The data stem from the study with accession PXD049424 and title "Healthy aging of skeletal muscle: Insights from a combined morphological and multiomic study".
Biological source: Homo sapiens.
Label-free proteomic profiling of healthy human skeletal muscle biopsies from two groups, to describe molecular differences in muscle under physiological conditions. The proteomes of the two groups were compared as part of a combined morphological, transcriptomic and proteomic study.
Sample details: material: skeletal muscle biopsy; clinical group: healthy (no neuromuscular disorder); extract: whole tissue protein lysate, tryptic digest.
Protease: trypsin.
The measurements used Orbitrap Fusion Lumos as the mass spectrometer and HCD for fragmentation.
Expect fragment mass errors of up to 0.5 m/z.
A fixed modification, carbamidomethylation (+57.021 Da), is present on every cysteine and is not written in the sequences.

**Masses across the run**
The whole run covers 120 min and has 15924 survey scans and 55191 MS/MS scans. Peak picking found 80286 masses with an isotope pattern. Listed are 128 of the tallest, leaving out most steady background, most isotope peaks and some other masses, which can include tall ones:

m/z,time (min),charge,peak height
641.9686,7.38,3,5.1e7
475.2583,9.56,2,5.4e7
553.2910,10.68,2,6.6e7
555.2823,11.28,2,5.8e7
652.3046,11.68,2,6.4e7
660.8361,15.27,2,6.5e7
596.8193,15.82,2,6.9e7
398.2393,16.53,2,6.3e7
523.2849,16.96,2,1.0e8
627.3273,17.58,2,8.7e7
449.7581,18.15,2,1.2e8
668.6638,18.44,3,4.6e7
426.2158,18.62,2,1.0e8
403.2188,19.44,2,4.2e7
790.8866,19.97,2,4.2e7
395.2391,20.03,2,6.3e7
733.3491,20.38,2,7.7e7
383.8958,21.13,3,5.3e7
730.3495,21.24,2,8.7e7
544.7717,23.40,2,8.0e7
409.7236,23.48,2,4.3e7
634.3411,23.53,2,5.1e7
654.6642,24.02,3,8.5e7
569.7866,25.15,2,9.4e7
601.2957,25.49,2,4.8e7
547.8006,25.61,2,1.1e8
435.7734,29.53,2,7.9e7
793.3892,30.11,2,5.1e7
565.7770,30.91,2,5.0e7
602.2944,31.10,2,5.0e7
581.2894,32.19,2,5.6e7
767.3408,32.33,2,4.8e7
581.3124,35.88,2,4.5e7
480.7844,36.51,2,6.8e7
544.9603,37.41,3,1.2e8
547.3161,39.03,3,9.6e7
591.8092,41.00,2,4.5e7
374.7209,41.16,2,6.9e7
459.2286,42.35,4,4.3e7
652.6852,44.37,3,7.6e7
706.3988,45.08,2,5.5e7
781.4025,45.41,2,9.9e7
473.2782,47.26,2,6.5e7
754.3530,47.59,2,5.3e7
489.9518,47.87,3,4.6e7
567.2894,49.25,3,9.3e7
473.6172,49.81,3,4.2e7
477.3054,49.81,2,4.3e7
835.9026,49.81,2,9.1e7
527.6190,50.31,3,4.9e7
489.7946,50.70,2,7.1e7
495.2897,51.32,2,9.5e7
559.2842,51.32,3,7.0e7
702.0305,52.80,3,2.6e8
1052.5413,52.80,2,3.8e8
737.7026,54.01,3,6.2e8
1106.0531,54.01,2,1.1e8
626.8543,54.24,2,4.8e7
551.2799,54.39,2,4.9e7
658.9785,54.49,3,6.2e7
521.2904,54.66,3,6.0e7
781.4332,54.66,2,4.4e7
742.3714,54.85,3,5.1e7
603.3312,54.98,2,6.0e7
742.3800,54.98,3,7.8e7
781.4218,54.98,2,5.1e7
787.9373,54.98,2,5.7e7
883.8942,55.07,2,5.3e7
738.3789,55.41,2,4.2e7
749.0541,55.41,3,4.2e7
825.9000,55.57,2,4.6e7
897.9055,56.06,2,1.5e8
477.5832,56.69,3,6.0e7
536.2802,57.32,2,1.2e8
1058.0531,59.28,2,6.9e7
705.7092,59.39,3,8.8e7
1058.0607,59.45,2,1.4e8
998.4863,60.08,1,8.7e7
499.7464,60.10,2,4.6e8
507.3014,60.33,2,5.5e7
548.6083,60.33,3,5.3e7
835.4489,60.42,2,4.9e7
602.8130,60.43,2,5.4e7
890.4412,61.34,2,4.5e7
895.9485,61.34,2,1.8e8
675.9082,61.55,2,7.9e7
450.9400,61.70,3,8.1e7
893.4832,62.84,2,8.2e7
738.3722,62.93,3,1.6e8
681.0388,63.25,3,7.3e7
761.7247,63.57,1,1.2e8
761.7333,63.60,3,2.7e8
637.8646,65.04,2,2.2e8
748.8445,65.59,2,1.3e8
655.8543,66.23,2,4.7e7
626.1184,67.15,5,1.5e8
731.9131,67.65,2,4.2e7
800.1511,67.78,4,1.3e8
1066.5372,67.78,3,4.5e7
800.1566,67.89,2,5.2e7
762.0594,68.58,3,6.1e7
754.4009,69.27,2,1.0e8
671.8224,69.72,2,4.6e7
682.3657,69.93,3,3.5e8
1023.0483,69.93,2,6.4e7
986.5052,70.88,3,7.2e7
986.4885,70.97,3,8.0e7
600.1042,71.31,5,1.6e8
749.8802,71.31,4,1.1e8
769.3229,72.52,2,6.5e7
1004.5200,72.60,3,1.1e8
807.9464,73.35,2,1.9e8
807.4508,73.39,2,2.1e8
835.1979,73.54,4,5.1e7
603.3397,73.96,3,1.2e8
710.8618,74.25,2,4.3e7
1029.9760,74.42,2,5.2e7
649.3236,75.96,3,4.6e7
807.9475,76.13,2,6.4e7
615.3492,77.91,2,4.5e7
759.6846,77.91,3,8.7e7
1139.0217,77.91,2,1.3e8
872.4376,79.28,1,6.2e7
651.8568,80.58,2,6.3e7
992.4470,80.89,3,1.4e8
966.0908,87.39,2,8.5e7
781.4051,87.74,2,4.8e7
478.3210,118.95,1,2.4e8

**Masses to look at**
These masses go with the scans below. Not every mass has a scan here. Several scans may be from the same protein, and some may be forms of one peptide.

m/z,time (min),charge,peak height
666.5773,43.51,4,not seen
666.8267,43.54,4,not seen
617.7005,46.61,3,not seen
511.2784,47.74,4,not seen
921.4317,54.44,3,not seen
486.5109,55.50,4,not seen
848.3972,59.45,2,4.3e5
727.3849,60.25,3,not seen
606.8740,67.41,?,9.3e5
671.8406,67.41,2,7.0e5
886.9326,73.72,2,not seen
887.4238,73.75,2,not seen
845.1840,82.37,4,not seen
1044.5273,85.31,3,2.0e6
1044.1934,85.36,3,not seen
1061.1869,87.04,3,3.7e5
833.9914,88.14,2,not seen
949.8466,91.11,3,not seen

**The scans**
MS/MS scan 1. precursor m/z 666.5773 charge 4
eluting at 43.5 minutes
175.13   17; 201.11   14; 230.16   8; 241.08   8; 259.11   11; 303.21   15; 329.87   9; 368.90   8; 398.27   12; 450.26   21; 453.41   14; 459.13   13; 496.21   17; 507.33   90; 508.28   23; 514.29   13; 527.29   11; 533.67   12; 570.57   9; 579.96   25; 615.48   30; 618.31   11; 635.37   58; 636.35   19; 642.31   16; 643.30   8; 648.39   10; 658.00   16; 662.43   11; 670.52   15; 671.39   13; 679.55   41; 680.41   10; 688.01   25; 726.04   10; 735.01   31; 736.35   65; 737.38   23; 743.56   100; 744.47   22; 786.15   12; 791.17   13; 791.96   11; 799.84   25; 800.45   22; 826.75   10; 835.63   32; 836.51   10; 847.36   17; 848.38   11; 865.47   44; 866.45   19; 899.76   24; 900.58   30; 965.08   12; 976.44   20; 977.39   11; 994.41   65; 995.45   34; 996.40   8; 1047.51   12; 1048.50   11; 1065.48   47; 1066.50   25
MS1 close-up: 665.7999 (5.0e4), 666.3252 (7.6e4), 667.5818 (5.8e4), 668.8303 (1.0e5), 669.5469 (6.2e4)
Ranked matches: {"RLQEDKEQMAQQLAEETQGFQR": "99%"}
Source protein: Plectin (PLEC, Q15149)
Marked peaks:
175.13   17 "y1"; 201.11   14 "n/a"; 230.16   8 "n/a"; 241.08   8 "n/a"; 259.11   11 "n/a"; 303.21   15 "y2"; 329.87   9 "n/a"; 368.90   8 "y6(2+)"; 398.27   12 "b3"; 450.26   21 "y3"; 453.41   14 "n/a"; 459.13   13 "n/a"; 496.21   17 "n/a"; 507.33   90 "y4"; 508.28   23 "y4 M+1"; 514.29   13 "b8(2+)"; 527.29   11 "b4"; 533.67   12 "n/a"; 570.57   9 "n/a"; 579.96   25 "b9(2+)"; 615.48   30 "b10(2+)"; 618.31   11 "y5-NH3"; 635.37   58 "y5"; 636.35   19 "y5 M+1"; 642.31   16 "b5"; 643.30   8 "b5 M+1"; 648.39   10 "n/a"; 658.00   16 "n/a"; 662.43   11 "precursor-H2O(4+)"; 670.52   15 "b11-H2O(2+)"; 671.39   13 "n/a"; 679.55   41 "b11(2+)"; 680.41   10 "n/a"; 688.01   25 "n/a"; 726.04   10 "n/a"; 735.01   31 "n/a"; 736.35   65 "y6"; 737.38   23 "y6 M+1"; 743.56   100 "b12(2+)"; 744.47   22 "n/a"; 786.15   12 "n/a"; 791.17   13 "n/a"; 791.96   11 "n/a"; 799.84   25 "b13(2+)"; 800.45   22 "n/a"; 826.75   10 "n/a"; 835.63   32 "b14(2+)"; 836.51   10 "n/a"; 847.36   17 "n/a"; 848.38   11 "n/a"; 865.47   44 "y7"; 866.45   19 "y7 M+1"; 899.76   24 "n/a"; 900.58   30 "n/a"; 965.08   12 "n/a"; 976.44   20 "y8-H2O"; 977.39   11 "y8-H2O M+1"; 994.41   65 "y8"; 995.45   34 "y8 M+1"; 996.40   8 "n/a"; 1047.51   12 "y9-H2O"; 1048.50   11 "n/a"; 1065.48   47 "y9"; 1066.50   25 "y9 M+1"

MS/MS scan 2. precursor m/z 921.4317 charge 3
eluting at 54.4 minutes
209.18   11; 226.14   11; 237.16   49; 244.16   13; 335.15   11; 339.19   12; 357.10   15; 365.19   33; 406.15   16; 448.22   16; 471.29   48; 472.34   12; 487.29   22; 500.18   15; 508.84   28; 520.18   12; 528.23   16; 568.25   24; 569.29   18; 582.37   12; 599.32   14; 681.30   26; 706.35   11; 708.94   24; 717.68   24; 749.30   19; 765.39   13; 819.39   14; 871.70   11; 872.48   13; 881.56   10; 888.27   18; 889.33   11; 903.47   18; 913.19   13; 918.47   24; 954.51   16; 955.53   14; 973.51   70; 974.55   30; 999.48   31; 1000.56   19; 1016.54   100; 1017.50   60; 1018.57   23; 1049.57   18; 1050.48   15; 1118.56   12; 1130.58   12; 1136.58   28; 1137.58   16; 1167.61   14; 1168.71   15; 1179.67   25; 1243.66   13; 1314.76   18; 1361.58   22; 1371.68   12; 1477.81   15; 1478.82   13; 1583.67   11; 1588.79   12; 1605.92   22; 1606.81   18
Ranked matches: {"KDLYANNVMSGGTTMYPGIADR(cit)MQK": "65%", "KDLYANNVMSGGTTMYPGIADRMQ(deam)K": "20%"}
Too few site-determining ions to place the modification firmly.
Source protein: Actin, alpha skeletal muscle (ACTA1, P68133)
Marked peaks for the leading candidate:
209.18   11 "n/a"; 226.14   11 "b2-H2O"; 237.16   49 "n/a"; 244.16   13 "b2"; 335.15   11 "n/a"; 339.19   12 "b3-H2O"; 357.10   15 "b3"; 365.19   33 "n/a"; 406.15   16 "y3"; 448.22   16 "n/a"; 471.29   48 "y12(3+)"; 472.34   12 "n/a"; 487.29   22 "n/a"; 500.18   15 "n/a"; 508.84   28 "y9(2+)"; 520.18   12 "b4"; 528.23   16 "n/a"; 568.25   24 "n/a"; 569.29   18 "n/a"; 582.37   12 "n/a"; 599.32   14 "n/a"; 681.30   26 "n/a"; 706.35   11 "y12(2+)"; 708.94   24 "n/a"; 717.68   24 "n/a"; 749.30   19 "y6"; 765.39   13 "n/a"; 819.39   14 "b7"; 871.70   11 "n/a"; 872.48   13 "n/a"; 881.56   10 "n/a"; 888.27   18 "n/a"; 889.33   11 "n/a"; 903.47   18 "n/a"; 913.19   13 "n/a"; 918.47   24 "b8"; 954.51   16 "n/a"; 955.53   14 "n/a"; 973.51   70 "n/a"; 974.55   30 "n/a"; 999.48   31 "y9-NH3"; 1000.56   19 "y9-NH3 M+1"; 1016.54   100 "y9"; 1017.50   60 "y9 M+1"; 1018.57   23 "n/a"; 1049.57   18 "b9"; 1050.48   15 "b9 M+1"; 1118.56   12 "b10-H2O"; 1130.58   12 "n/a"; 1136.58   28 "b10"; 1137.58   16 "b10 M+1"; 1167.61   14 "n/a"; 1168.71   15 "n/a"; 1179.67   25 "y10"; 1243.66   13 "n/a"; 1314.76   18 "n/a"; 1361.58   22 "n/a"; 1371.68   12 "n/a"; 1477.81   15 "n/a"; 1478.82   13 "n/a"; 1583.67   11 "b15"; 1588.79   12 "n/a"; 1605.92   22 "n/a"; 1606.81   18 "n/a"

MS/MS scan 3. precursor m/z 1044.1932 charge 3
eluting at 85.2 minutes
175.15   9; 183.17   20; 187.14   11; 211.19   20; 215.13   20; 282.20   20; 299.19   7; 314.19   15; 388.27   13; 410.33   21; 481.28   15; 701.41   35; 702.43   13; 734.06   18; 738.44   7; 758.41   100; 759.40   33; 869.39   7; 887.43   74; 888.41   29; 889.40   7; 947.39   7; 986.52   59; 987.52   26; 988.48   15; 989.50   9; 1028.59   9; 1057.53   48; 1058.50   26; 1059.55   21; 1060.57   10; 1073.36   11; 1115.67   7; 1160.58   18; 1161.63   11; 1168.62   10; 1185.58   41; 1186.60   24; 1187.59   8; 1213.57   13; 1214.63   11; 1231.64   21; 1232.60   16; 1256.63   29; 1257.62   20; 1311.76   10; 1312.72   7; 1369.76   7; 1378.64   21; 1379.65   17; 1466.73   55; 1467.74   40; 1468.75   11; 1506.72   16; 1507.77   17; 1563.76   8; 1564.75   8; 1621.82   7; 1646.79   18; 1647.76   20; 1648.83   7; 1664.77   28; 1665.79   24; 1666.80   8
Ranked matches: {"DVVFNYLHATAFQGTPLAQAVEGPSENVR": "99%"}
Source protein: Cytochrome b-c1 complex subunit 1, mitochondrial (UQCRC1, P31930)
Marked peaks:
175.15   9 "y1"; 183.17   20 "n/a"; 187.14   11 "a2"; 211.19   20 "n/a"; 215.13   20 "b2"; 282.20   20 "n/a"; 299.19   7 "n/a"; 314.19   15 "b3"; 388.27   13 "y3"; 410.33   21 "n/a"; 481.28   15 "n/a"; 701.41   35 "y6"; 702.43   13 "y6 M+1"; 734.06   18 "y14(2+)"; 738.44   7 "b6"; 758.41   100 "y7"; 759.40   33 "y7 M+1"; 869.39   7 "y8-H2O"; 887.43   74 "y8"; 888.41   29 "y8 M+1"; 889.40   7 "n/a"; 947.39   7 "n/a"; 986.52   59 "y9"; 987.52   26 "y9 M+1"; 988.48   15 "n/a"; 989.50   9 "n/a"; 1028.59   9 "b19-H2O(2+)"; 1057.53   48 "y10"; 1058.50   26 "y10 M+1"; 1059.55   21 "n/a"; 1060.57   10 "n/a"; 1073.36   11 "b20(2+)"; 1115.67   7 "n/a"; 1160.58   18 "b10"; 1161.63   11 "b10 M+1"; 1168.62   10 "y11-NH3"; 1185.58   41 "y11"; 1186.60   24 "y11 M+1"; 1187.59   8 "n/a"; 1213.57   13 "b11-H2O"; 1214.63   11 "n/a"; 1231.64   21 "b11"; 1232.60   16 "b11 M+1"; 1256.63   29 "y12"; 1257.62   20 "y12 M+1"; 1311.76   10 "n/a"; 1312.72   7 "n/a"; 1369.76   7 "y13"; 1378.64   21 "b12"; 1379.65   17 "b12 M+1"; 1466.73   55 "y14"; 1467.74   40 "y14 M+1"; 1468.75   11 "n/a"; 1506.72   16 "b13"; 1507.77   17 "n/a"; 1563.76   8 "b14"; 1564.75   8 "b14 M+1"; 1621.82   7 "n/a"; 1646.79   18 "b15-H2O"; 1647.76   20 "b15-NH3"; 1648.83   7 "b15-NH3 M+1"; 1664.77   28 "b15"; 1665.79   24 "b15 M+1"; 1666.80   8 "n/a"

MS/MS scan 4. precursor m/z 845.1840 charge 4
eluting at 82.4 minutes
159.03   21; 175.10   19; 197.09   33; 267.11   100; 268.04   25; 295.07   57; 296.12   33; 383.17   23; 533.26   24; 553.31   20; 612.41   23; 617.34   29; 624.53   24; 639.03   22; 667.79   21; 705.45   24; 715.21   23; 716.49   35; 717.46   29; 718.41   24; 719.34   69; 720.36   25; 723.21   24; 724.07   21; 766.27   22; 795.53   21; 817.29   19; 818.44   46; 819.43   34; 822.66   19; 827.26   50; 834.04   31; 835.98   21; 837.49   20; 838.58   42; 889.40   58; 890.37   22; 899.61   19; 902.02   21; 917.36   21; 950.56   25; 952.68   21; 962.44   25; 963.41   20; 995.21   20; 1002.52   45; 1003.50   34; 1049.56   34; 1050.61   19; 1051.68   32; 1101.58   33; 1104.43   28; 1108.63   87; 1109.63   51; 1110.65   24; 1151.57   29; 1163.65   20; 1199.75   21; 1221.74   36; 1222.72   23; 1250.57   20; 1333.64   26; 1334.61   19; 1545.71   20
Ranked matches: {"FFVDGQWVHDPSEPVVTSQ(deam)LGTINNLIHVK": "45%", "FFVDGQ(deam)WVHDPSEPVVTSQLGTINNLIHVK": "15%", "FFVDGQWVHDPSEPVVTSQLGTIN(deam)NLIHVK": "10%"}
Too few site-determining ions to place the modification firmly.
Source protein: 5'-AMP-activated protein kinase subunit beta-2 (PRKAB2, O43741), if the peptide is right
Marked peaks for the leading candidate:
159.03   21 "imm W"; 175.10   19 "n/a"; 197.09   33 "n/a"; 267.11   100 "a2"; 268.04   25 "n/a"; 295.07   57 "b2"; 296.12   33 "n/a"; 383.17   23 "y3"; 533.26   24 "n/a"; 553.31   20 "n/a"; 612.41   23 "y17(3+)"; 617.34   29 "n/a"; 624.53   24 "n/a"; 639.03   22 "n/a"; 667.79   21 "n/a"; 705.45   24 "y6-H2O"; 715.21   23 "n/a"; 716.49   35 "y20(3+)"; 717.46   29 "n/a"; 718.41   24 "n/a"; 719.34   69 "y13(2+)"; 720.36   25 "n/a"; 723.21   24 "y6"; 724.07   21 "n/a"; 766.27   22 "n/a"; 795.53   21 "n/a"; 817.29   19 "n/a"; 818.44   46 "n/a"; 819.43   34 "n/a"; 822.66   19 "n/a"; 827.26   50 "n/a"; 834.04   31 "n/a"; 835.98   21 "n/a"; 837.49   20 "y7"; 838.58   42 "n/a"; 889.40   58 "n/a"; 890.37   22 "n/a"; 899.61   19 "n/a"; 902.02   21 "n/a"; 917.36   21 "y17(2+)"; 950.56   25 "y8"; 952.68   21 "n/a"; 962.44   25 "n/a"; 963.41   20 "n/a"; 995.21   20 "n/a"; 1002.52   45 "n/a"; 1003.50   34 "n/a"; 1049.56   34 "n/a"; 1050.61   19 "n/a"; 1051.68   32 "y9"; 1101.58   33 "n/a"; 1104.43   28 "n/a"; 1108.63   87 "y10"; 1109.63   51 "y10 M+1"; 1110.65   24 "n/a"; 1151.57   29 "n/a"; 1163.65   20 "n/a"; 1199.75   21 "n/a"; 1221.74   36 "y11"; 1222.72   23 "y11 M+1"; 1250.57   20 "n/a"; 1333.64   26 "y12-NH3 or y24-H2O(2+)"; 1334.61   19 "n/a"; 1545.71   20 "n/a"

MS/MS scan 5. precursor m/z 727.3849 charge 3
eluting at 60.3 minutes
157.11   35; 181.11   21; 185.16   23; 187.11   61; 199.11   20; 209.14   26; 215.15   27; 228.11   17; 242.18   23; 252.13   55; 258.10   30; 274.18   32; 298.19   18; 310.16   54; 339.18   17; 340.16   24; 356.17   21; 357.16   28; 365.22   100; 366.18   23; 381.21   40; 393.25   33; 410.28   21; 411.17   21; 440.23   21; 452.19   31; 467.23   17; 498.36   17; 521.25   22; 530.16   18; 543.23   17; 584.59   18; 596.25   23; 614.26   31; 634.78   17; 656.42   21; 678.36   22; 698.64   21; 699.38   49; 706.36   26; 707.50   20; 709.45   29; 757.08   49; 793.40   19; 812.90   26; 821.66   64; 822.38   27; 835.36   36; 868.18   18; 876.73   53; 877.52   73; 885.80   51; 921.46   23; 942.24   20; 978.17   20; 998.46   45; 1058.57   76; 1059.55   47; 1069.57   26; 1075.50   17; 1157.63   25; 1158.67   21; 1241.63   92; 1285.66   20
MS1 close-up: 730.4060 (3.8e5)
Ranked matches: {"EPALQEVQQVHQDILAAYK": "99%"}
Source protein: Syncoilin (SYNC, Q9H7C4)
Marked peaks:
157.11   35 "n/a"; 181.11   21 "n/a"; 185.16   23 "n/a"; 187.11   61 "n/a"; 199.11   20 "a2"; 209.14   26 "b2-H2O"; 215.15   27 "n/a"; 228.11   17 "n/a"; 242.18   23 "n/a"; 252.13   55 "n/a"; 258.10   30 "n/a"; 274.18   32 "n/a"; 298.19   18 "b3"; 310.16   54 "y2"; 339.18   17 "n/a"; 340.16   24 "n/a"; 356.17   21 "n/a"; 357.16   28 "n/a"; 365.22   100 "n/a"; 366.18   23 "n/a"; 381.21   40 "y3"; 393.25   33 "b4-H2O"; 410.28   21 "n/a"; 411.17   21 "b4"; 440.23   21 "n/a"; 452.19   31 "y4"; 467.23   17 "n/a"; 498.36   17 "n/a"; 521.25   22 "n/a"; 530.16   18 "y9(2+)"; 543.23   17 "n/a"; 584.59   18 "n/a"; 596.25   23 "n/a"; 614.26   31 "n/a"; 634.78   17 "n/a"; 656.42   21 "n/a"; 678.36   22 "y6"; 698.64   21 "n/a"; 699.38   49 "n/a"; 706.36   26 "n/a"; 707.50   20 "n/a"; 709.45   29 "n/a"; 757.08   49 "y13(2+)"; 793.40   19 "y7"; 812.90   26 "n/a"; 821.66   64 "y14(2+)"; 822.38   27 "n/a"; 835.36   36 "n/a"; 868.18   18 "n/a"; 876.73   53 "n/a"; 877.52   73 "n/a"; 885.80   51 "y15(2+)"; 921.46   23 "y8"; 942.24   20 "y16(2+)"; 978.17   20 "n/a"; 998.46   45 "n/a"; 1058.57   76 "y9"; 1059.55   47 "y9 M+1"; 1069.57   26 "n/a"; 1075.50   17 "n/a"; 1157.63   25 "y10"; 1158.67   21 "y10 M+1"; 1241.63   92 "n/a"; 1285.66   20 "y11"

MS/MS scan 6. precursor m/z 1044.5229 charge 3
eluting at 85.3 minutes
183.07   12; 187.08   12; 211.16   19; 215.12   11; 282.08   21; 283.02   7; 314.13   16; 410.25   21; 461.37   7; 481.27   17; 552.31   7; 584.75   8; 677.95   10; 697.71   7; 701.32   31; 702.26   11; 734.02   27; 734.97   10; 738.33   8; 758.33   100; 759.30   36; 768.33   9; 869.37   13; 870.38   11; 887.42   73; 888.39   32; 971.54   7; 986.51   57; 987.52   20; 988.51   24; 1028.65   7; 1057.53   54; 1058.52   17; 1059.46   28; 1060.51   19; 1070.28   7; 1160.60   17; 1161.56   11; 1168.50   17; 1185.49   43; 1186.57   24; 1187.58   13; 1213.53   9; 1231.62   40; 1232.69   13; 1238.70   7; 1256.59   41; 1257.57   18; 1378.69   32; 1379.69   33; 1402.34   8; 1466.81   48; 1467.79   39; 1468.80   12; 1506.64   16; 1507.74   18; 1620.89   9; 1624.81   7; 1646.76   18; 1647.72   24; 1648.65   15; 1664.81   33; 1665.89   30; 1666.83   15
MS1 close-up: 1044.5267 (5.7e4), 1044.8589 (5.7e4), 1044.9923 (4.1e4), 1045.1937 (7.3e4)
Ranked matches: {"DVVFNYLHATAFQGTPLAQAVEGPSENVR as its M+1 isotope": "75%", "DVVFNYLHATAFQ(deam)GTPLAQAVEGPSENVR": "10%"}
Source protein: Cytochrome b-c1 complex subunit 1, mitochondrial (UQCRC1, P31930)
Marked peaks for the leading candidate:
183.07   12 "n/a"; 187.08   12 "a2"; 211.16   19 "n/a"; 215.12   11 "b2"; 282.08   21 "n/a"; 283.02   7 "n/a"; 314.13   16 "b3"; 410.25   21 "n/a"; 461.37   7 "b4"; 481.27   17 "n/a"; 552.31   7 "n/a"; 584.75   8 "n/a"; 677.95   10 "n/a"; 697.71   7 "n/a"; 701.32   31 "y6"; 702.26   11 "y6 M+1"; 734.02   27 "y14(2+)"; 734.97   10 "n/a"; 738.33   8 "b6"; 758.33   100 "y7"; 759.30   36 "y7 M+1"; 768.33   9 "n/a"; 869.37   13 "y8-H2O"; 870.38   11 "n/a"; 887.42   73 "y8"; 888.39   32 "y8 M+1"; 971.54   7 "b8-NH3"; 986.51   57 "y9"; 987.52   20 "y9 M+1"; 988.51   24 "b8"; 1028.65   7 "b19-H2O(2+)"; 1057.53   54 "y10"; 1058.52   17 "y10 M+1"; 1059.46   28 "b9"; 1060.51   19 "b9 M+1"; 1070.28   7 "n/a"; 1160.60   17 "b10"; 1161.56   11 "b10 M+1"; 1168.50   17 "y11-NH3"; 1185.49   43 "y11"; 1186.57   24 "y11 M+1"; 1187.58   13 "n/a"; 1213.53   9 "b11-H2O"; 1231.62   40 "b11"; 1232.69   13 "b11 M+1"; 1238.70   7 "y12-H2O"; 1256.59   41 "y12"; 1257.57   18 "y12 M+1"; 1378.69   32 "b12"; 1379.69   33 "b12 M+1"; 1402.34   8 "n/a"; 1466.81   48 "y14"; 1467.79   39 "y14 M+1"; 1468.80   12 "n/a"; 1506.64   16 "b13"; 1507.74   18 "n/a"; 1620.89   9 "n/a"; 1624.81   7 "y16"; 1646.76   18 "b15-H2O"; 1647.72   24 "n/a"; 1648.65   15 "n/a"; 1664.81   33 "b15"; 1665.89   30 "b15 M+1"; 1666.83   15 "n/a"

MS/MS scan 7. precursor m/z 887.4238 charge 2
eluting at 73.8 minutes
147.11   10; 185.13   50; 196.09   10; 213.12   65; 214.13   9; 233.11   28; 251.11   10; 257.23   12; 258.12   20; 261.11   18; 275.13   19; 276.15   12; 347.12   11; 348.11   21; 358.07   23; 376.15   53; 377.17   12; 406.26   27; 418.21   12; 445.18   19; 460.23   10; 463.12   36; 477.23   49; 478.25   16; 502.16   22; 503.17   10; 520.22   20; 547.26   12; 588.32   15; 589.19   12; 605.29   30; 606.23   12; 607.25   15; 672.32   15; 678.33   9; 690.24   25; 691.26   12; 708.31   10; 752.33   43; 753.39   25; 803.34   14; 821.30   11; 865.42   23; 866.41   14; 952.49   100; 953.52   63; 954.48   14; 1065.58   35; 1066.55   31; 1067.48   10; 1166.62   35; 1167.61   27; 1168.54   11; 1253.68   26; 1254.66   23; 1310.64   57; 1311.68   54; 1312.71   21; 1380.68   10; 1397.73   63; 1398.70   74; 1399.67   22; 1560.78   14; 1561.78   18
Ranked matches: {"DPYSGSTISLFQ(deam)AMQK": "80%", "DPYSGSTISLFQAMQK as its M+1 isotope": "10%"}
The 1 Da shift has two readings: isotope or deamidation.
Source protein: Plectin (PLEC, Q15149)
Marked peaks for the leading candidate:
147.11   10 "y1"; 185.13   50 "a2"; 196.09   10 "b2-NH3"; 213.12   65 "b2"; 214.13   9 "n/a"; 233.11   28 "n/a"; 251.11   10 "n/a"; 257.23   12 "y2-H2O"; 258.12   20 "y2-NH3"; 261.11   18 "n/a"; 275.13   19 "y2"; 276.15   12 "n/a"; 347.12   11 "n/a"; 348.11   21 "a3"; 358.07   23 "b3-H2O"; 376.15   53 "b3"; 377.17   12 "b3 M+1"; 406.26   27 "y3"; 418.21   12 "n/a"; 445.18   19 "b4-H2O"; 460.23   10 "y4-NH3"; 463.12   36 "b4"; 477.23   49 "y4"; 478.25   16 "y4 M+1"; 502.16   22 "b5-H2O"; 503.17   10 "b5-H2O M+1"; 520.22   20 "b5"; 547.26   12 "n/a"; 588.32   15 "y5-H2O"; 589.19   12 "n/a"; 605.29   30 "n/a"; 606.23   12 "n/a"; 607.25   15 "b6"; 672.32   15 "n/a"; 678.33   9 "n/a"; 690.24   25 "b7-H2O"; 691.26   12 "b7-H2O M+1"; 708.31   10 "b7"; 752.33   43 "n/a"; 753.39   25 "y6"; 803.34   14 "b8-H2O"; 821.30   11 "b8"; 865.42   23 "n/a"; 866.41   14 "y7"; 952.49   100 "n/a"; 953.52   63 "y8"; 954.48   14 "y8 M+1"; 1065.58   35 "n/a"; 1066.55   31 "y9"; 1067.48   10 "y9 M+1"; 1166.62   35 "n/a"; 1167.61   27 "y10"; 1168.54   11 "n/a"; 1253.68   26 "n/a"; 1254.66   23 "y11"; 1310.64   57 "n/a"; 1311.68   54 "y12"; 1312.71   21 "y12 M+1"; 1380.68   10 "y13-H2O"; 1397.73   63 "n/a"; 1398.70   74 "y13"; 1399.67   22 "y13 M+1"; 1560.78   14 "n/a"; 1561.78   18 "y14"

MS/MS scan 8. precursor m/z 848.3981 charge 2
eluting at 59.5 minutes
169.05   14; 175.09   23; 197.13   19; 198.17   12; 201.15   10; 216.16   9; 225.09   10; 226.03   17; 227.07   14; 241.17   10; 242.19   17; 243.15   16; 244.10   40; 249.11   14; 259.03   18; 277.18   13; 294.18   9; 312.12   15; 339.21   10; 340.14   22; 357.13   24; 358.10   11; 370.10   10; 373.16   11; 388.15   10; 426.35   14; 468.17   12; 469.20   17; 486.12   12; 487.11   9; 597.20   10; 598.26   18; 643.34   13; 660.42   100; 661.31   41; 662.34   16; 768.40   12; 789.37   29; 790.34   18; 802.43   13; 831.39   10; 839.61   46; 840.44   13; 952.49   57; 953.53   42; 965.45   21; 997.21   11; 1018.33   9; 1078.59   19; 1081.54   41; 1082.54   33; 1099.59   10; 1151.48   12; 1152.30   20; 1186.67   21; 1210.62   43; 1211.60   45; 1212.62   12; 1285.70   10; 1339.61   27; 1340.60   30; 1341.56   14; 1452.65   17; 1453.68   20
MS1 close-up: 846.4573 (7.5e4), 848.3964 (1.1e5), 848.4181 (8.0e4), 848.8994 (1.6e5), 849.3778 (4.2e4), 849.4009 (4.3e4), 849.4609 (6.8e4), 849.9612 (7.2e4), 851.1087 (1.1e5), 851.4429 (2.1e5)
Ranked matches: {"QDLEEEYEPQFLR": "99%"}
Source protein: Syncoilin (SYNC, Q9H7C4)
Marked peaks:
169.05   14 "n/a"; 175.09   23 "y1"; 197.13   19 "n/a"; 198.17   12 "n/a"; 201.15   10 "n/a"; 216.16   9 "a2"; 225.09   10 "n/a"; 226.03   17 "b2-H2O"; 227.07   14 "n/a"; 241.17   10 "n/a"; 242.19   17 "n/a"; 243.15   16 "n/a"; 244.10   40 "b2"; 249.11   14 "n/a"; 259.03   18 "n/a"; 277.18   13 "n/a"; 294.18   9 "n/a"; 312.12   15 "n/a"; 339.21   10 "b3-H2O"; 340.14   22 "b3-NH3"; 357.13   24 "b3"; 358.10   11 "n/a"; 370.10   10 "n/a"; 373.16   11 "n/a"; 388.15   10 "n/a"; 426.35   14 "n/a"; 468.17   12 "b4-H2O"; 469.20   17 "b4-NH3"; 486.12   12 "b4"; 487.11   9 "n/a"; 597.20   10 "b5-H2O"; 598.26   18 "b5-NH3"; 643.34   13 "y5-NH3"; 660.42   100 "y5"; 661.31   41 "y5 M+1"; 662.34   16 "n/a"; 768.40   12 "n/a"; 789.37   29 "y6"; 790.34   18 "y6 M+1"; 802.43   13 "n/a"; 831.39   10 "n/a"; 839.61   46 "precursor-H2O(2+)"; 840.44   13 "n/a"; 952.49   57 "y7"; 953.53   42 "y7 M+1"; 965.45   21 "n/a"; 997.21   11 "n/a"; 1018.33   9 "b8-H2O"; 1078.59   19 "n/a"; 1081.54   41 "y8"; 1082.54   33 "y8 M+1"; 1099.59   10 "n/a"; 1151.48   12 "n/a"; 1152.30   20 "n/a"; 1186.67   21 "n/a"; 1210.62   43 "y9"; 1211.60   45 "n/a"; 1212.62   12 "n/a"; 1285.70   10 "n/a"; 1339.61   27 "y10"; 1340.60   30 "n/a"; 1341.56   14 "n/a"; 1452.65   17 "y11"; 1453.68   20 "y11 M+1"

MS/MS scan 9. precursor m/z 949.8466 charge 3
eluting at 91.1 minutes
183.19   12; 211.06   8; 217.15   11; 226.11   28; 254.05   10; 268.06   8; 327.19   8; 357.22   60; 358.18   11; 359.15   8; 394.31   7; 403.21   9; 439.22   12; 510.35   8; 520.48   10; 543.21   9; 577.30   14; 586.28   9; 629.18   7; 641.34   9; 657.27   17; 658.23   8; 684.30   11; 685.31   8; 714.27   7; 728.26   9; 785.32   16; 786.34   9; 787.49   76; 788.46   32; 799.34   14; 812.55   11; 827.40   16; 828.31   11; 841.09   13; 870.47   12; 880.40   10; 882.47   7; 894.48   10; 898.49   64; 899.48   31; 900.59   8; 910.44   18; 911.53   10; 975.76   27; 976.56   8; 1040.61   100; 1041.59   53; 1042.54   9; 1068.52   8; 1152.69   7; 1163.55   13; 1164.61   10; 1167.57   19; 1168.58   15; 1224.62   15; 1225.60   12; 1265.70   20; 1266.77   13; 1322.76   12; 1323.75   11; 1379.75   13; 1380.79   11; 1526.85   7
Ranked matches: no peptide assigned

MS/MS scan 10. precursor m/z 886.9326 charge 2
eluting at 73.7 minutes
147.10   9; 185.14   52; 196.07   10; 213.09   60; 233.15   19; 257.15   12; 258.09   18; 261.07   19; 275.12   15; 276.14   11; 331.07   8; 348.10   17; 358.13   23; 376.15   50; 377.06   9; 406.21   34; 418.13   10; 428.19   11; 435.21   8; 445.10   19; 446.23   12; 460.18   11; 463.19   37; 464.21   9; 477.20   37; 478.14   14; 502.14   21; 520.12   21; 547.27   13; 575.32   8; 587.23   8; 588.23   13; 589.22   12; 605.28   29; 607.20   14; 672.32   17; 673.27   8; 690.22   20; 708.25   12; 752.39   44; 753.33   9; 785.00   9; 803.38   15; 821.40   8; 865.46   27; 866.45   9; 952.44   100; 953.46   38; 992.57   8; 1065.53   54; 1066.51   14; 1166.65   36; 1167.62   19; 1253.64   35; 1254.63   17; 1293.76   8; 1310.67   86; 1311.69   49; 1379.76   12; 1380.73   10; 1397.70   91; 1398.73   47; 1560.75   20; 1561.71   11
Ranked matches: {"DPYSGSTISLFQAMQK": "99%"}
Source protein: Plectin (PLEC, Q15149)
Marked peaks:
147.10   9 "y1"; 185.14   52 "a2"; 196.07   10 "b2-NH3"; 213.09   60 "b2"; 233.15   19 "n/a"; 257.15   12 "y2-H2O"; 258.09   18 "y2-NH3"; 261.07   19 "n/a"; 275.12   15 "y2"; 276.14   11 "n/a"; 331.07   8 "n/a"; 348.10   17 "a3"; 358.13   23 "b3-H2O"; 376.15   50 "b3"; 377.06   9 "b3 M+1"; 406.21   34 "y3"; 418.13   10 "n/a"; 428.19   11 "n/a"; 435.21   8 "a4"; 445.10   19 "b4-H2O"; 446.23   12 "n/a"; 460.18   11 "y4-NH3"; 463.19   37 "b4"; 464.21   9 "b4 M+1"; 477.20   37 "y4"; 478.14   14 "y4 M+1"; 502.14   21 "b5-H2O"; 520.12   21 "b5"; 547.27   13 "n/a"; 575.32   8 "n/a"; 587.23   8 "y5-H2O"; 588.23   13 "y5-NH3"; 589.22   12 "n/a"; 605.28   29 "y5"; 607.20   14 "b6"; 672.32   17 "n/a"; 673.27   8 "n/a"; 690.22   20 "b7-H2O"; 708.25   12 "b7"; 752.39   44 "y6"; 753.33   9 "y6 M+1"; 785.00   9 "n/a"; 803.38   15 "b8-H2O"; 821.40   8 "b8"; 865.46   27 "y7"; 866.45   9 "y7 M+1"; 952.44   100 "y8"; 953.46   38 "y8 M+1"; 992.57   8 "n/a"; 1065.53   54 "y9"; 1066.51   14 "y9 M+1"; 1166.65   36 "y10"; 1167.62   19 "y10 M+1"; 1253.64   35 "y11"; 1254.63   17 "y11 M+1"; 1293.76   8 "n/a"; 1310.67   86 "y12"; 1311.69   49 "y12 M+1"; 1379.76   12 "y13-H2O"; 1380.73   10 "y13-H2O M+1"; 1397.70   91 "y13"; 1398.73   47 "y13 M+1"; 1560.75   20 "y14"; 1561.71   11 "y14 M+1"

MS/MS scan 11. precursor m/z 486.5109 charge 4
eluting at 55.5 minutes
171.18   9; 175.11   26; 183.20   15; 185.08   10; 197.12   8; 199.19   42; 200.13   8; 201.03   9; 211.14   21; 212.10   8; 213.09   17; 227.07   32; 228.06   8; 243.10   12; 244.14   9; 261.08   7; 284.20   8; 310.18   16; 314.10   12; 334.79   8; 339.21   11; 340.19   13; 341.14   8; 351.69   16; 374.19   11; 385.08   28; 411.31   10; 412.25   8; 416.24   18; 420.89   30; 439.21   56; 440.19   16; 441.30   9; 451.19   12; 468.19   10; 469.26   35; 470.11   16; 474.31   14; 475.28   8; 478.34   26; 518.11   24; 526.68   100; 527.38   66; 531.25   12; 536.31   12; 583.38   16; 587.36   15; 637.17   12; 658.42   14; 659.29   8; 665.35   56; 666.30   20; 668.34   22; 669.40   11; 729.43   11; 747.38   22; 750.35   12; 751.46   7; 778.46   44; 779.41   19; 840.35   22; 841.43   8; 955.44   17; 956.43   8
Ranked matches: {"PIVEPEILPDGDHDLKR": "99%"}
Source protein: Fructose-bisphosphate aldolase A (ALDOA, P04075) (or a close relative)
Marked peaks:
171.18   9 "n/a"; 175.11   26 "y1"; 183.20   15 "a2"; 185.08   10 "n/a"; 197.12   8 "n/a"; 199.19   42 "n/a"; 200.13   8 "n/a"; 201.03   9 "n/a"; 211.14   21 "b2"; 212.10   8 "n/a"; 213.09   17 "n/a"; 227.07   32 "n/a"; 228.06   8 "n/a"; 243.10   12 "n/a"; 244.14   9 "n/a"; 261.08   7 "n/a"; 284.20   8 "n/a"; 310.18   16 "b3"; 314.10   12 "n/a"; 334.79   8 "y5(2+)"; 339.21   11 "n/a"; 340.19   13 "n/a"; 341.14   8 "n/a"; 351.69   16 "n/a"; 374.19   11 "n/a"; 385.08   28 "n/a"; 411.31   10 "n/a"; 412.25   8 "n/a"; 416.24   18 "y3"; 420.89   30 "y7(2+)"; 439.21   56 "b4"; 440.19   16 "b4 M+1"; 441.30   9 "n/a"; 451.19   12 "n/a"; 468.19   10 "n/a"; 469.26   35 "n/a"; 470.11   16 "n/a"; 474.31   14 "n/a"; 475.28   8 "n/a"; 478.34   26 "y8(2+)"; 518.11   24 "n/a"; 526.68   100 "y9(2+)"; 527.38   66 "n/a"; 531.25   12 "y4"; 536.31   12 "b5"; 583.38   16 "y10(2+)"; 587.36   15 "n/a"; 637.17   12 "n/a"; 658.42   14 "n/a"; 659.29   8 "n/a"; 665.35   56 "b6"; 666.30   20 "b6 M+1"; 668.34   22 "y5"; 669.40   11 "y5 M+1"; 729.43   11 "n/a"; 747.38   22 "n/a"; 750.35   12 "n/a"; 751.46   7 "n/a"; 778.46   44 "b7"; 779.41   19 "b7 M+1"; 840.35   22 "y7"; 841.43   8 "y7 M+1"; 955.44   17 "y8"; 956.43   8 "y8 M+1"

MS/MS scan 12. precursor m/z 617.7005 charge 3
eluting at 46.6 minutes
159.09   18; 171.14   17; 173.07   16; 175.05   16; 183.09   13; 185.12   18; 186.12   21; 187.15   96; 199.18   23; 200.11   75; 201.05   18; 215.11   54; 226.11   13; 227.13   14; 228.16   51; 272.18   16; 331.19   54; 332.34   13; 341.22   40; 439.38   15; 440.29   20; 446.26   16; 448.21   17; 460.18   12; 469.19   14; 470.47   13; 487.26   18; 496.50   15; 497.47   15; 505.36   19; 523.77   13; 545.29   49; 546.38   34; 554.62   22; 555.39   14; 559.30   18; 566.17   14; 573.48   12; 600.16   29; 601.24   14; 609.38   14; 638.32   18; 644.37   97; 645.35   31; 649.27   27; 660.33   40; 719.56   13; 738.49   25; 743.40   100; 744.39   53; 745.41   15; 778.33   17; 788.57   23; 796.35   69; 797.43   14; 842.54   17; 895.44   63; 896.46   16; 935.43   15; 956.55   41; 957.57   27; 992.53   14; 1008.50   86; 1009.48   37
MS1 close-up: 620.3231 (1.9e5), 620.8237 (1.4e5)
Ranked matches: {"TLAKPNIR(cit)NVVVVDGVR": "98%"}
Source protein: Trifunctional enzyme subunit beta, mitochondrial (HADHB, P55084)
Marked peaks:
159.09   18 "n/a"; 171.14   17 "n/a"; 173.07   16 "n/a"; 175.05   16 "y1"; 183.09   13 "n/a"; 185.12   18 "n/a"; 186.12   21 "n/a"; 187.15   96 "a2"; 199.18   23 "n/a"; 200.11   75 "n/a"; 201.05   18 "n/a"; 215.11   54 "b2"; 226.11   13 "n/a"; 227.13   14 "n/a"; 228.16   51 "n/a"; 272.18   16 "n/a"; 331.19   54 "y3"; 332.34   13 "n/a"; 341.22   40 "n/a"; 439.38   15 "b8-H2O(2+)"; 440.29   20 "n/a"; 446.26   16 "y4"; 448.21   17 "b8(2+)"; 460.18   12 "n/a"; 469.19   14 "n/a"; 470.47   13 "n/a"; 487.26   18 "n/a"; 496.50   15 "n/a"; 497.47   15 "n/a"; 505.36   19 "b9(2+)"; 523.77   13 "n/a"; 545.29   49 "y5"; 546.38   34 "n/a"; 554.62   22 "n/a"; 555.39   14 "n/a"; 559.30   18 "n/a"; 566.17   14 "n/a"; 573.48   12 "n/a"; 600.16   29 "n/a"; 601.24   14 "n/a"; 609.38   14 "n/a"; 638.32   18 "n/a"; 644.37   97 "y6"; 645.35   31 "y6 M+1"; 649.27   27 "n/a"; 660.33   40 "n/a"; 719.56   13 "y13(2+)"; 738.49   25 "b7"; 743.40   100 "y7"; 744.39   53 "y7 M+1"; 745.41   15 "n/a"; 778.33   17 "n/a"; 788.57   23 "n/a"; 796.35   69 "n/a"; 797.43   14 "n/a"; 842.54   17 "y8"; 895.44   63 "b8"; 896.46   16 "b8 M+1"; 935.43   15 "n/a"; 956.55   41 "y9"; 957.57   27 "y9 M+1"; 992.53   14 "n/a"; 1008.50   86 "n/a"; 1009.48   37 "n/a"

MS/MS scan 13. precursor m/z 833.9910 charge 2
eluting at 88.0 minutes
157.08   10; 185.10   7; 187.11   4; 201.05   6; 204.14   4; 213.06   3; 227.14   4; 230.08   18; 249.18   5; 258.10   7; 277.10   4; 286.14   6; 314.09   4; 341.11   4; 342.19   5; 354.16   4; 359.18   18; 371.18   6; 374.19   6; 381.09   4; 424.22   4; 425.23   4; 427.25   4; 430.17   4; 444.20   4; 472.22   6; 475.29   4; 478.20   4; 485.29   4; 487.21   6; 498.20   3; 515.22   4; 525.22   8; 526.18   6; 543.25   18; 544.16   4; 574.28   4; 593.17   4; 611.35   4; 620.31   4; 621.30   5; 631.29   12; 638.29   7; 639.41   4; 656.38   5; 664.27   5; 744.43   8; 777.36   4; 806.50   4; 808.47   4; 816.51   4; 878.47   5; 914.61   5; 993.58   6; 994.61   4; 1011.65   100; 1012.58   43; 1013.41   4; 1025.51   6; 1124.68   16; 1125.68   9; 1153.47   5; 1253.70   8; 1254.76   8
Ranked matches: {"AITQELPGLLGSLGLGK": "99%"}
Source protein: Sarcalumenin (SRL, Q86TD4)
Marked peaks:
157.08   10 "a2"; 185.10   7 "b2"; 187.11   4 "y2-NH3"; 201.05   6 "n/a"; 204.14   4 "y2"; 213.06   3 "n/a"; 227.14   4 "n/a"; 230.08   18 "n/a"; 249.18   5 "n/a"; 258.10   7 "a3"; 277.10   4 "n/a"; 286.14   6 "b3"; 314.09   4 "n/a"; 341.11   4 "n/a"; 342.19   5 "n/a"; 354.16   4 "n/a"; 359.18   18 "n/a"; 371.18   6 "n/a"; 374.19   6 "y4"; 381.09   4 "n/a"; 424.22   4 "n/a"; 425.23   4 "n/a"; 427.25   4 "n/a"; 430.17   4 "n/a"; 444.20   4 "n/a"; 472.22   6 "n/a"; 475.29   4 "n/a"; 478.20   4 "n/a"; 485.29   4 "n/a"; 487.21   6 "y5"; 498.20   3 "n/a"; 515.22   4 "a5"; 525.22   8 "b5-H2O"; 526.18   6 "n/a"; 543.25   18 "b5"; 544.16   4 "b5 M+1"; 574.28   4 "y6"; 593.17   4 "n/a"; 611.35   4 "n/a"; 620.31   4 "n/a"; 621.30   5 "n/a"; 631.29   12 "y7"; 638.29   7 "b6-H2O"; 639.41   4 "n/a"; 656.38   5 "b6"; 664.27   5 "n/a"; 744.43   8 "y8"; 777.36   4 "n/a"; 806.50   4 "n/a"; 808.47   4 "n/a"; 816.51   4 "n/a"; 878.47   5 "n/a"; 914.61   5 "y10"; 993.58   6 "y11-H2O"; 994.61   4 "n/a"; 1011.65   100 "y11"; 1012.58   43 "y11 M+1"; 1013.41   4 "n/a"; 1025.51   6 "n/a"; 1124.68   16 "y12"; 1125.68   9 "y12 M+1"; 1153.47   5 "n/a"; 1253.70   8 "y13"; 1254.76   8 "y13 M+1"

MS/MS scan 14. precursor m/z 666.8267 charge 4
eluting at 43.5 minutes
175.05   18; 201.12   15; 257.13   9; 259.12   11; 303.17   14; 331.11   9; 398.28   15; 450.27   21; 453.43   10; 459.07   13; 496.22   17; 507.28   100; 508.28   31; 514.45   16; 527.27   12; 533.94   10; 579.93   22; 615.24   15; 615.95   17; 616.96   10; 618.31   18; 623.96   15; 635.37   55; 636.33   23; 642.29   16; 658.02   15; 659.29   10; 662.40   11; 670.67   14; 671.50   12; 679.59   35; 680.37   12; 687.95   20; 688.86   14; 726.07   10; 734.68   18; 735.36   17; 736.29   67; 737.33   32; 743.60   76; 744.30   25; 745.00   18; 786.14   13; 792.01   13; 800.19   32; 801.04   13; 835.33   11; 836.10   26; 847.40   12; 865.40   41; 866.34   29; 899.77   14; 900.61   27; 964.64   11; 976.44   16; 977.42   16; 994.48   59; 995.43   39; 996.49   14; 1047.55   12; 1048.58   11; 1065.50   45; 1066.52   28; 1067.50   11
Ranked matches: {"RLQEDKEQMAQQLAEETQGFQR as its M+1 isotope": "85%"}
Source protein: Plectin (PLEC, Q15149)
Marked peaks:
175.05   18 "y1"; 201.12   15 "n/a"; 257.13   9 "n/a"; 259.12   11 "n/a"; 303.17   14 "y2"; 331.11   9 "n/a"; 398.28   15 "b3"; 450.27   21 "y3"; 453.43   10 "n/a"; 459.07   13 "n/a"; 496.22   17 "n/a"; 507.28   100 "y4"; 508.28   31 "y4 M+1"; 514.45   16 "b8(2+)"; 527.27   12 "b4"; 533.94   10 "n/a"; 579.93   22 "b9(2+)"; 615.24   15 "n/a"; 615.95   17 "n/a"; 616.96   10 "n/a"; 618.31   18 "y5-NH3"; 623.96   15 "n/a"; 635.37   55 "y5"; 636.33   23 "y5 M+1"; 642.29   16 "b5"; 658.02   15 "n/a"; 659.29   10 "n/a"; 662.40   11 "precursor-H2O(4+)"; 670.67   14 "n/a"; 671.50   12 "n/a"; 679.59   35 "b11(2+)"; 680.37   12 "n/a"; 687.95   20 "n/a"; 688.86   14 "n/a"; 726.07   10 "n/a"; 734.68   18 "n/a"; 735.36   17 "n/a"; 736.29   67 "y6"; 737.33   32 "y6 M+1"; 743.60   76 "b12(2+)"; 744.30   25 "n/a"; 745.00   18 "n/a"; 786.14   13 "n/a"; 792.01   13 "n/a"; 800.19   32 "b13(2+)"; 801.04   13 "n/a"; 835.33   11 "b14(2+)"; 836.10   26 "n/a"; 847.40   12 "y7-H2O"; 865.40   41 "y7"; 866.34   29 "y7 M+1"; 899.77   14 "n/a"; 900.61   27 "n/a"; 964.64   11 "b16(2+)"; 976.44   16 "y8-H2O"; 977.42   16 "y8-NH3"; 994.48   59 "y8"; 995.43   39 "y8 M+1"; 996.49   14 "n/a"; 1047.55   12 "n/a"; 1048.58   11 "n/a"; 1065.50   45 "y9"; 1066.52   28 "y9 M+1"; 1067.50   11 "n/a"

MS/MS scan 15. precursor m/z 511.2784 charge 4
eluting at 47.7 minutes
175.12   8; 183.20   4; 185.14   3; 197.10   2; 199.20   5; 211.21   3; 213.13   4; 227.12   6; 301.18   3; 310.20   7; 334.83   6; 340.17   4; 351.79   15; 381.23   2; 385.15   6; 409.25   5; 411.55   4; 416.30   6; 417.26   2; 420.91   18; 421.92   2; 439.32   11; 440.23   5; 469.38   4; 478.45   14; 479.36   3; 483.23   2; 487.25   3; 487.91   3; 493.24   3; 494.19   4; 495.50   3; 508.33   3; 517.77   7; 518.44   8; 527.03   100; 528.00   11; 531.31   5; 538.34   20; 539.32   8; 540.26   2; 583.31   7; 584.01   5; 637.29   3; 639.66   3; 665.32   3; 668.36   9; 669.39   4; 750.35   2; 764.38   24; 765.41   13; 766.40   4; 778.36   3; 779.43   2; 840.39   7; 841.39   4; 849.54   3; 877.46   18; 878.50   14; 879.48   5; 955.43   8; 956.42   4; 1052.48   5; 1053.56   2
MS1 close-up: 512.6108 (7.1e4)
Relative to scan 11, the neutral mass is about 99.07 Da heavier. Shared peaks include scan 11's y3, y4, y5, y7, y8, y8(2+), y9(2+) and y10(2+). Moved by the same mass: that scan's b2 to 310.20 (b3 here), b3 to 409.25 (b4 here), b4 to 538.34 (b5 here), b6 to 764.38 (b7 here), b7 to 877.46 (b8 here).
Ranked matches: {"VPIVEPEILPDGDHDLKR": "99%"}
Source protein: Fructose-bisphosphate aldolase A (ALDOA, P04075) (or a close relative)
Marked peaks:
175.12   8 "y1"; 183.20   4 "n/a"; 185.14   3 "n/a"; 197.10   2 "b2"; 199.20   5 "n/a"; 211.21   3 "n/a"; 213.13   4 "n/a"; 227.12   6 "n/a"; 301.18   3 "n/a"; 310.20   7 "b3"; 334.83   6 "n/a"; 340.17   4 "n/a"; 351.79   15 "y9(3+)"; 381.23   2 "n/a"; 385.15   6 "n/a"; 409.25   5 "b4"; 411.55   4 "n/a"; 416.30   6 "y3"; 417.26   2 "y3 M+1"; 420.91   18 "y7(2+) or y11-H2O(3+)"; 421.92   2 "n/a"; 439.32   11 "b8(2+)"; 440.23   5 "n/a"; 469.38   4 "n/a"; 478.45   14 "y8(2+)"; 479.36   3 "n/a"; 483.23   2 "n/a"; 487.25   3 "n/a"; 487.91   3 "n/a"; 493.24   3 "n/a"; 494.19   4 "n/a"; 495.50   3 "n/a"; 508.33   3 "n/a"; 517.77   7 "n/a"; 518.44   8 "n/a"; 527.03   100 "y9(2+)"; 528.00   11 "n/a"; 531.31   5 "y4"; 538.34   20 "b5"; 539.32   8 "b5 M+1"; 540.26   2 "n/a"; 583.31   7 "y10(2+)"; 584.01   5 "n/a"; 637.29   3 "n/a"; 639.66   3 "n/a"; 665.32   3 "n/a"; 668.36   9 "y5"; 669.39   4 "y5 M+1"; 750.35   2 "n/a"; 764.38   24 "b7"; 765.41   13 "n/a"; 766.40   4 "n/a"; 778.36   3 "n/a"; 779.43   2 "n/a"; 840.39   7 "y7"; 841.39   4 "y7 M+1"; 849.54   3 "n/a"; 877.46   18 "b8"; 878.50   14 "n/a"; 879.48   5 "n/a"; 955.43   8 "y8"; 956.42   4 "y8 M+1"; 1052.48   5 "y9"; 1053.56   2 "y9 M+1"

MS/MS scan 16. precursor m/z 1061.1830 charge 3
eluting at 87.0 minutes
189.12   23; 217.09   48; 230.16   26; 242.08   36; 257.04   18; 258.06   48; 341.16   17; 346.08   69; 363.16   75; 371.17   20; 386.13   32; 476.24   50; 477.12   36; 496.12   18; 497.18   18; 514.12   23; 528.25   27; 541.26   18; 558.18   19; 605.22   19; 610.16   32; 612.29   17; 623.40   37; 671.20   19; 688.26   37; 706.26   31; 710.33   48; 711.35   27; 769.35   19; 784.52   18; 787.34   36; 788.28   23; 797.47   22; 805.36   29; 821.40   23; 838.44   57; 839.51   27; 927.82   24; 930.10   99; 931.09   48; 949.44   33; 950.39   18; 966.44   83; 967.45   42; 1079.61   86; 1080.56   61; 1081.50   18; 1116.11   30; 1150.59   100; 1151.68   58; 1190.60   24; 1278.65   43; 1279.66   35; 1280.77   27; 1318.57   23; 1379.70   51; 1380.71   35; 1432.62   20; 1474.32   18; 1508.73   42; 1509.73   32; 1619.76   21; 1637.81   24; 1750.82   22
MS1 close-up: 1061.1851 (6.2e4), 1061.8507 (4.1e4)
Ranked matches: {"SEEMQTVQQEQLLQETQALQQSFLSEK as its M+1 isotope": "50%", "SEEMQTVQQEQLLQ(deam)ETQALQQSFLSEK": "10%", "SEEMQTVQQEQLLQETQALQ(deam)QSFLSEK": "10%", "SEEMQTVQQEQLLQETQ(deam)ALQQSFLSEK": "5%"}
Source protein: Plectin (PLEC, Q15149), if the peptide is right
Marked peaks for the leading candidate:
189.12   23 "a2"; 217.09   48 "b2"; 230.16   26 "n/a"; 242.08   36 "n/a"; 257.04   18 "n/a"; 258.06   48 "n/a"; 341.16   17 "n/a"; 346.08   69 "b3"; 363.16   75 "y3"; 371.17   20 "n/a"; 386.13   32 "n/a"; 476.24   50 "y4"; 477.12   36 "n/a"; 496.12   18 "n/a"; 497.18   18 "n/a"; 514.12   23 "n/a"; 528.25   27 "n/a"; 541.26   18 "n/a"; 558.18   19 "n/a"; 605.22   19 "b5"; 610.16   32 "n/a"; 612.29   17 "n/a"; 623.40   37 "y5"; 671.20   19 "n/a"; 688.26   37 "b6-H2O"; 706.26   31 "b6"; 710.33   48 "y6"; 711.35   27 "y6 M+1"; 769.35   19 "n/a"; 784.52   18 "n/a"; 787.34   36 "b7-H2O"; 788.28   23 "n/a"; 797.47   22 "n/a"; 805.36   29 "b7"; 821.40   23 "y7-NH3"; 838.44   57 "y7"; 839.51   27 "y7 M+1"; 927.82   24 "n/a"; 930.10   99 "n/a"; 931.09   48 "n/a"; 949.44   33 "y8-NH3"; 950.39   18 "y8-NH3 M+1"; 966.44   83 "y8"; 967.45   42 "y8 M+1"; 1079.61   86 "y9"; 1080.56   61 "y9 M+1"; 1081.50   18 "n/a"; 1116.11   30 "n/a"; 1150.59   100 "y10"; 1151.68   58 "y10 M+1"; 1190.60   24 "b10"; 1278.65   43 "y11"; 1279.66   35 "n/a"; 1280.77   27 "n/a"; 1318.57   23 "b11"; 1379.70   51 "y12"; 1380.71   35 "y12 M+1"; 1432.62   20 "n/a"; 1474.32   18 "n/a"; 1508.73   42 "y13"; 1509.73   32 "y13 M+1"; 1619.76   21 "y14-NH3"; 1637.81   24 "n/a"; 1750.82   22 "n/a"

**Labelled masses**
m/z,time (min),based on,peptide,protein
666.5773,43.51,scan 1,RLQEDKEQMAQQLAEETQGFQR,PLEC
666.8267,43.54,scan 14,RLQEDKEQMAQQLAEETQGFQR as its M+1 isotope,PLEC
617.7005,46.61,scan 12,TLAKPNIR(cit)NVVVVDGVR,HADHB
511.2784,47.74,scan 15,VPIVEPEILPDGDHDLKR,ALDOA (or a close relative)
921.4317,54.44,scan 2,KDLYANNVMSGGTTMYPGIADR(cit)MQK (site uncertain),ACTA1
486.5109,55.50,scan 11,PIVEPEILPDGDHDLKR,ALDOA (or a close relative)
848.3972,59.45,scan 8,QDLEEEYEPQFLR,SYNC
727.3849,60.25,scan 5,EPALQEVQQVHQDILAAYK,SYNC
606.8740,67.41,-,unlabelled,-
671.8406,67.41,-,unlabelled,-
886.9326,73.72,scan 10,DPYSGSTISLFQAMQK,PLEC
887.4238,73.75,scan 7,DPYSGSTISLFQ(deam)AMQK (uncertain),PLEC
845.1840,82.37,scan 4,FFVDGQWVHDPSEPVVTSQ(deam)LGTINNLIHVK (only a guess),"PRKAB2, if the peptide is right"
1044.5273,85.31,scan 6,DVVFNYLHATAFQGTPLAQAVEGPSENVR as its M+1 isotope (modification uncertain),UQCRC1
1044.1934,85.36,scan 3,DVVFNYLHATAFQGTPLAQAVEGPSENVR,UQCRC1
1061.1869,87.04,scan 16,SEEMQTVQQEQLLQETQALQQSFLSEK as its M+1 isotope (only a guess),"PLEC, if the peptide is right"
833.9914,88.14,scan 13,AITQELPGLLGSLGLGK,SRL
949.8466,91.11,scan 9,unlabelled,-

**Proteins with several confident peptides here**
- Scans 1, 7, 10 and 14: 2 peptides of Plectin (PLEC, Q15149). These scans cover residues 2482-2503 and 3575-3590 of its 4684 residues. Scan 16 may belong here too.
- Scans 5 and 8: 2 peptides of Syncoilin (SYNC, Q9H7C4). These scans cover residues 205-223 and 337-349 of its 482 residues.
- Scans 11 and 15: 2 peptides of Fructose-bisphosphate aldolase A (ALDOA, P04075). These scans cover residues 184-201 of its 364 residues. Each could also come from a close relative.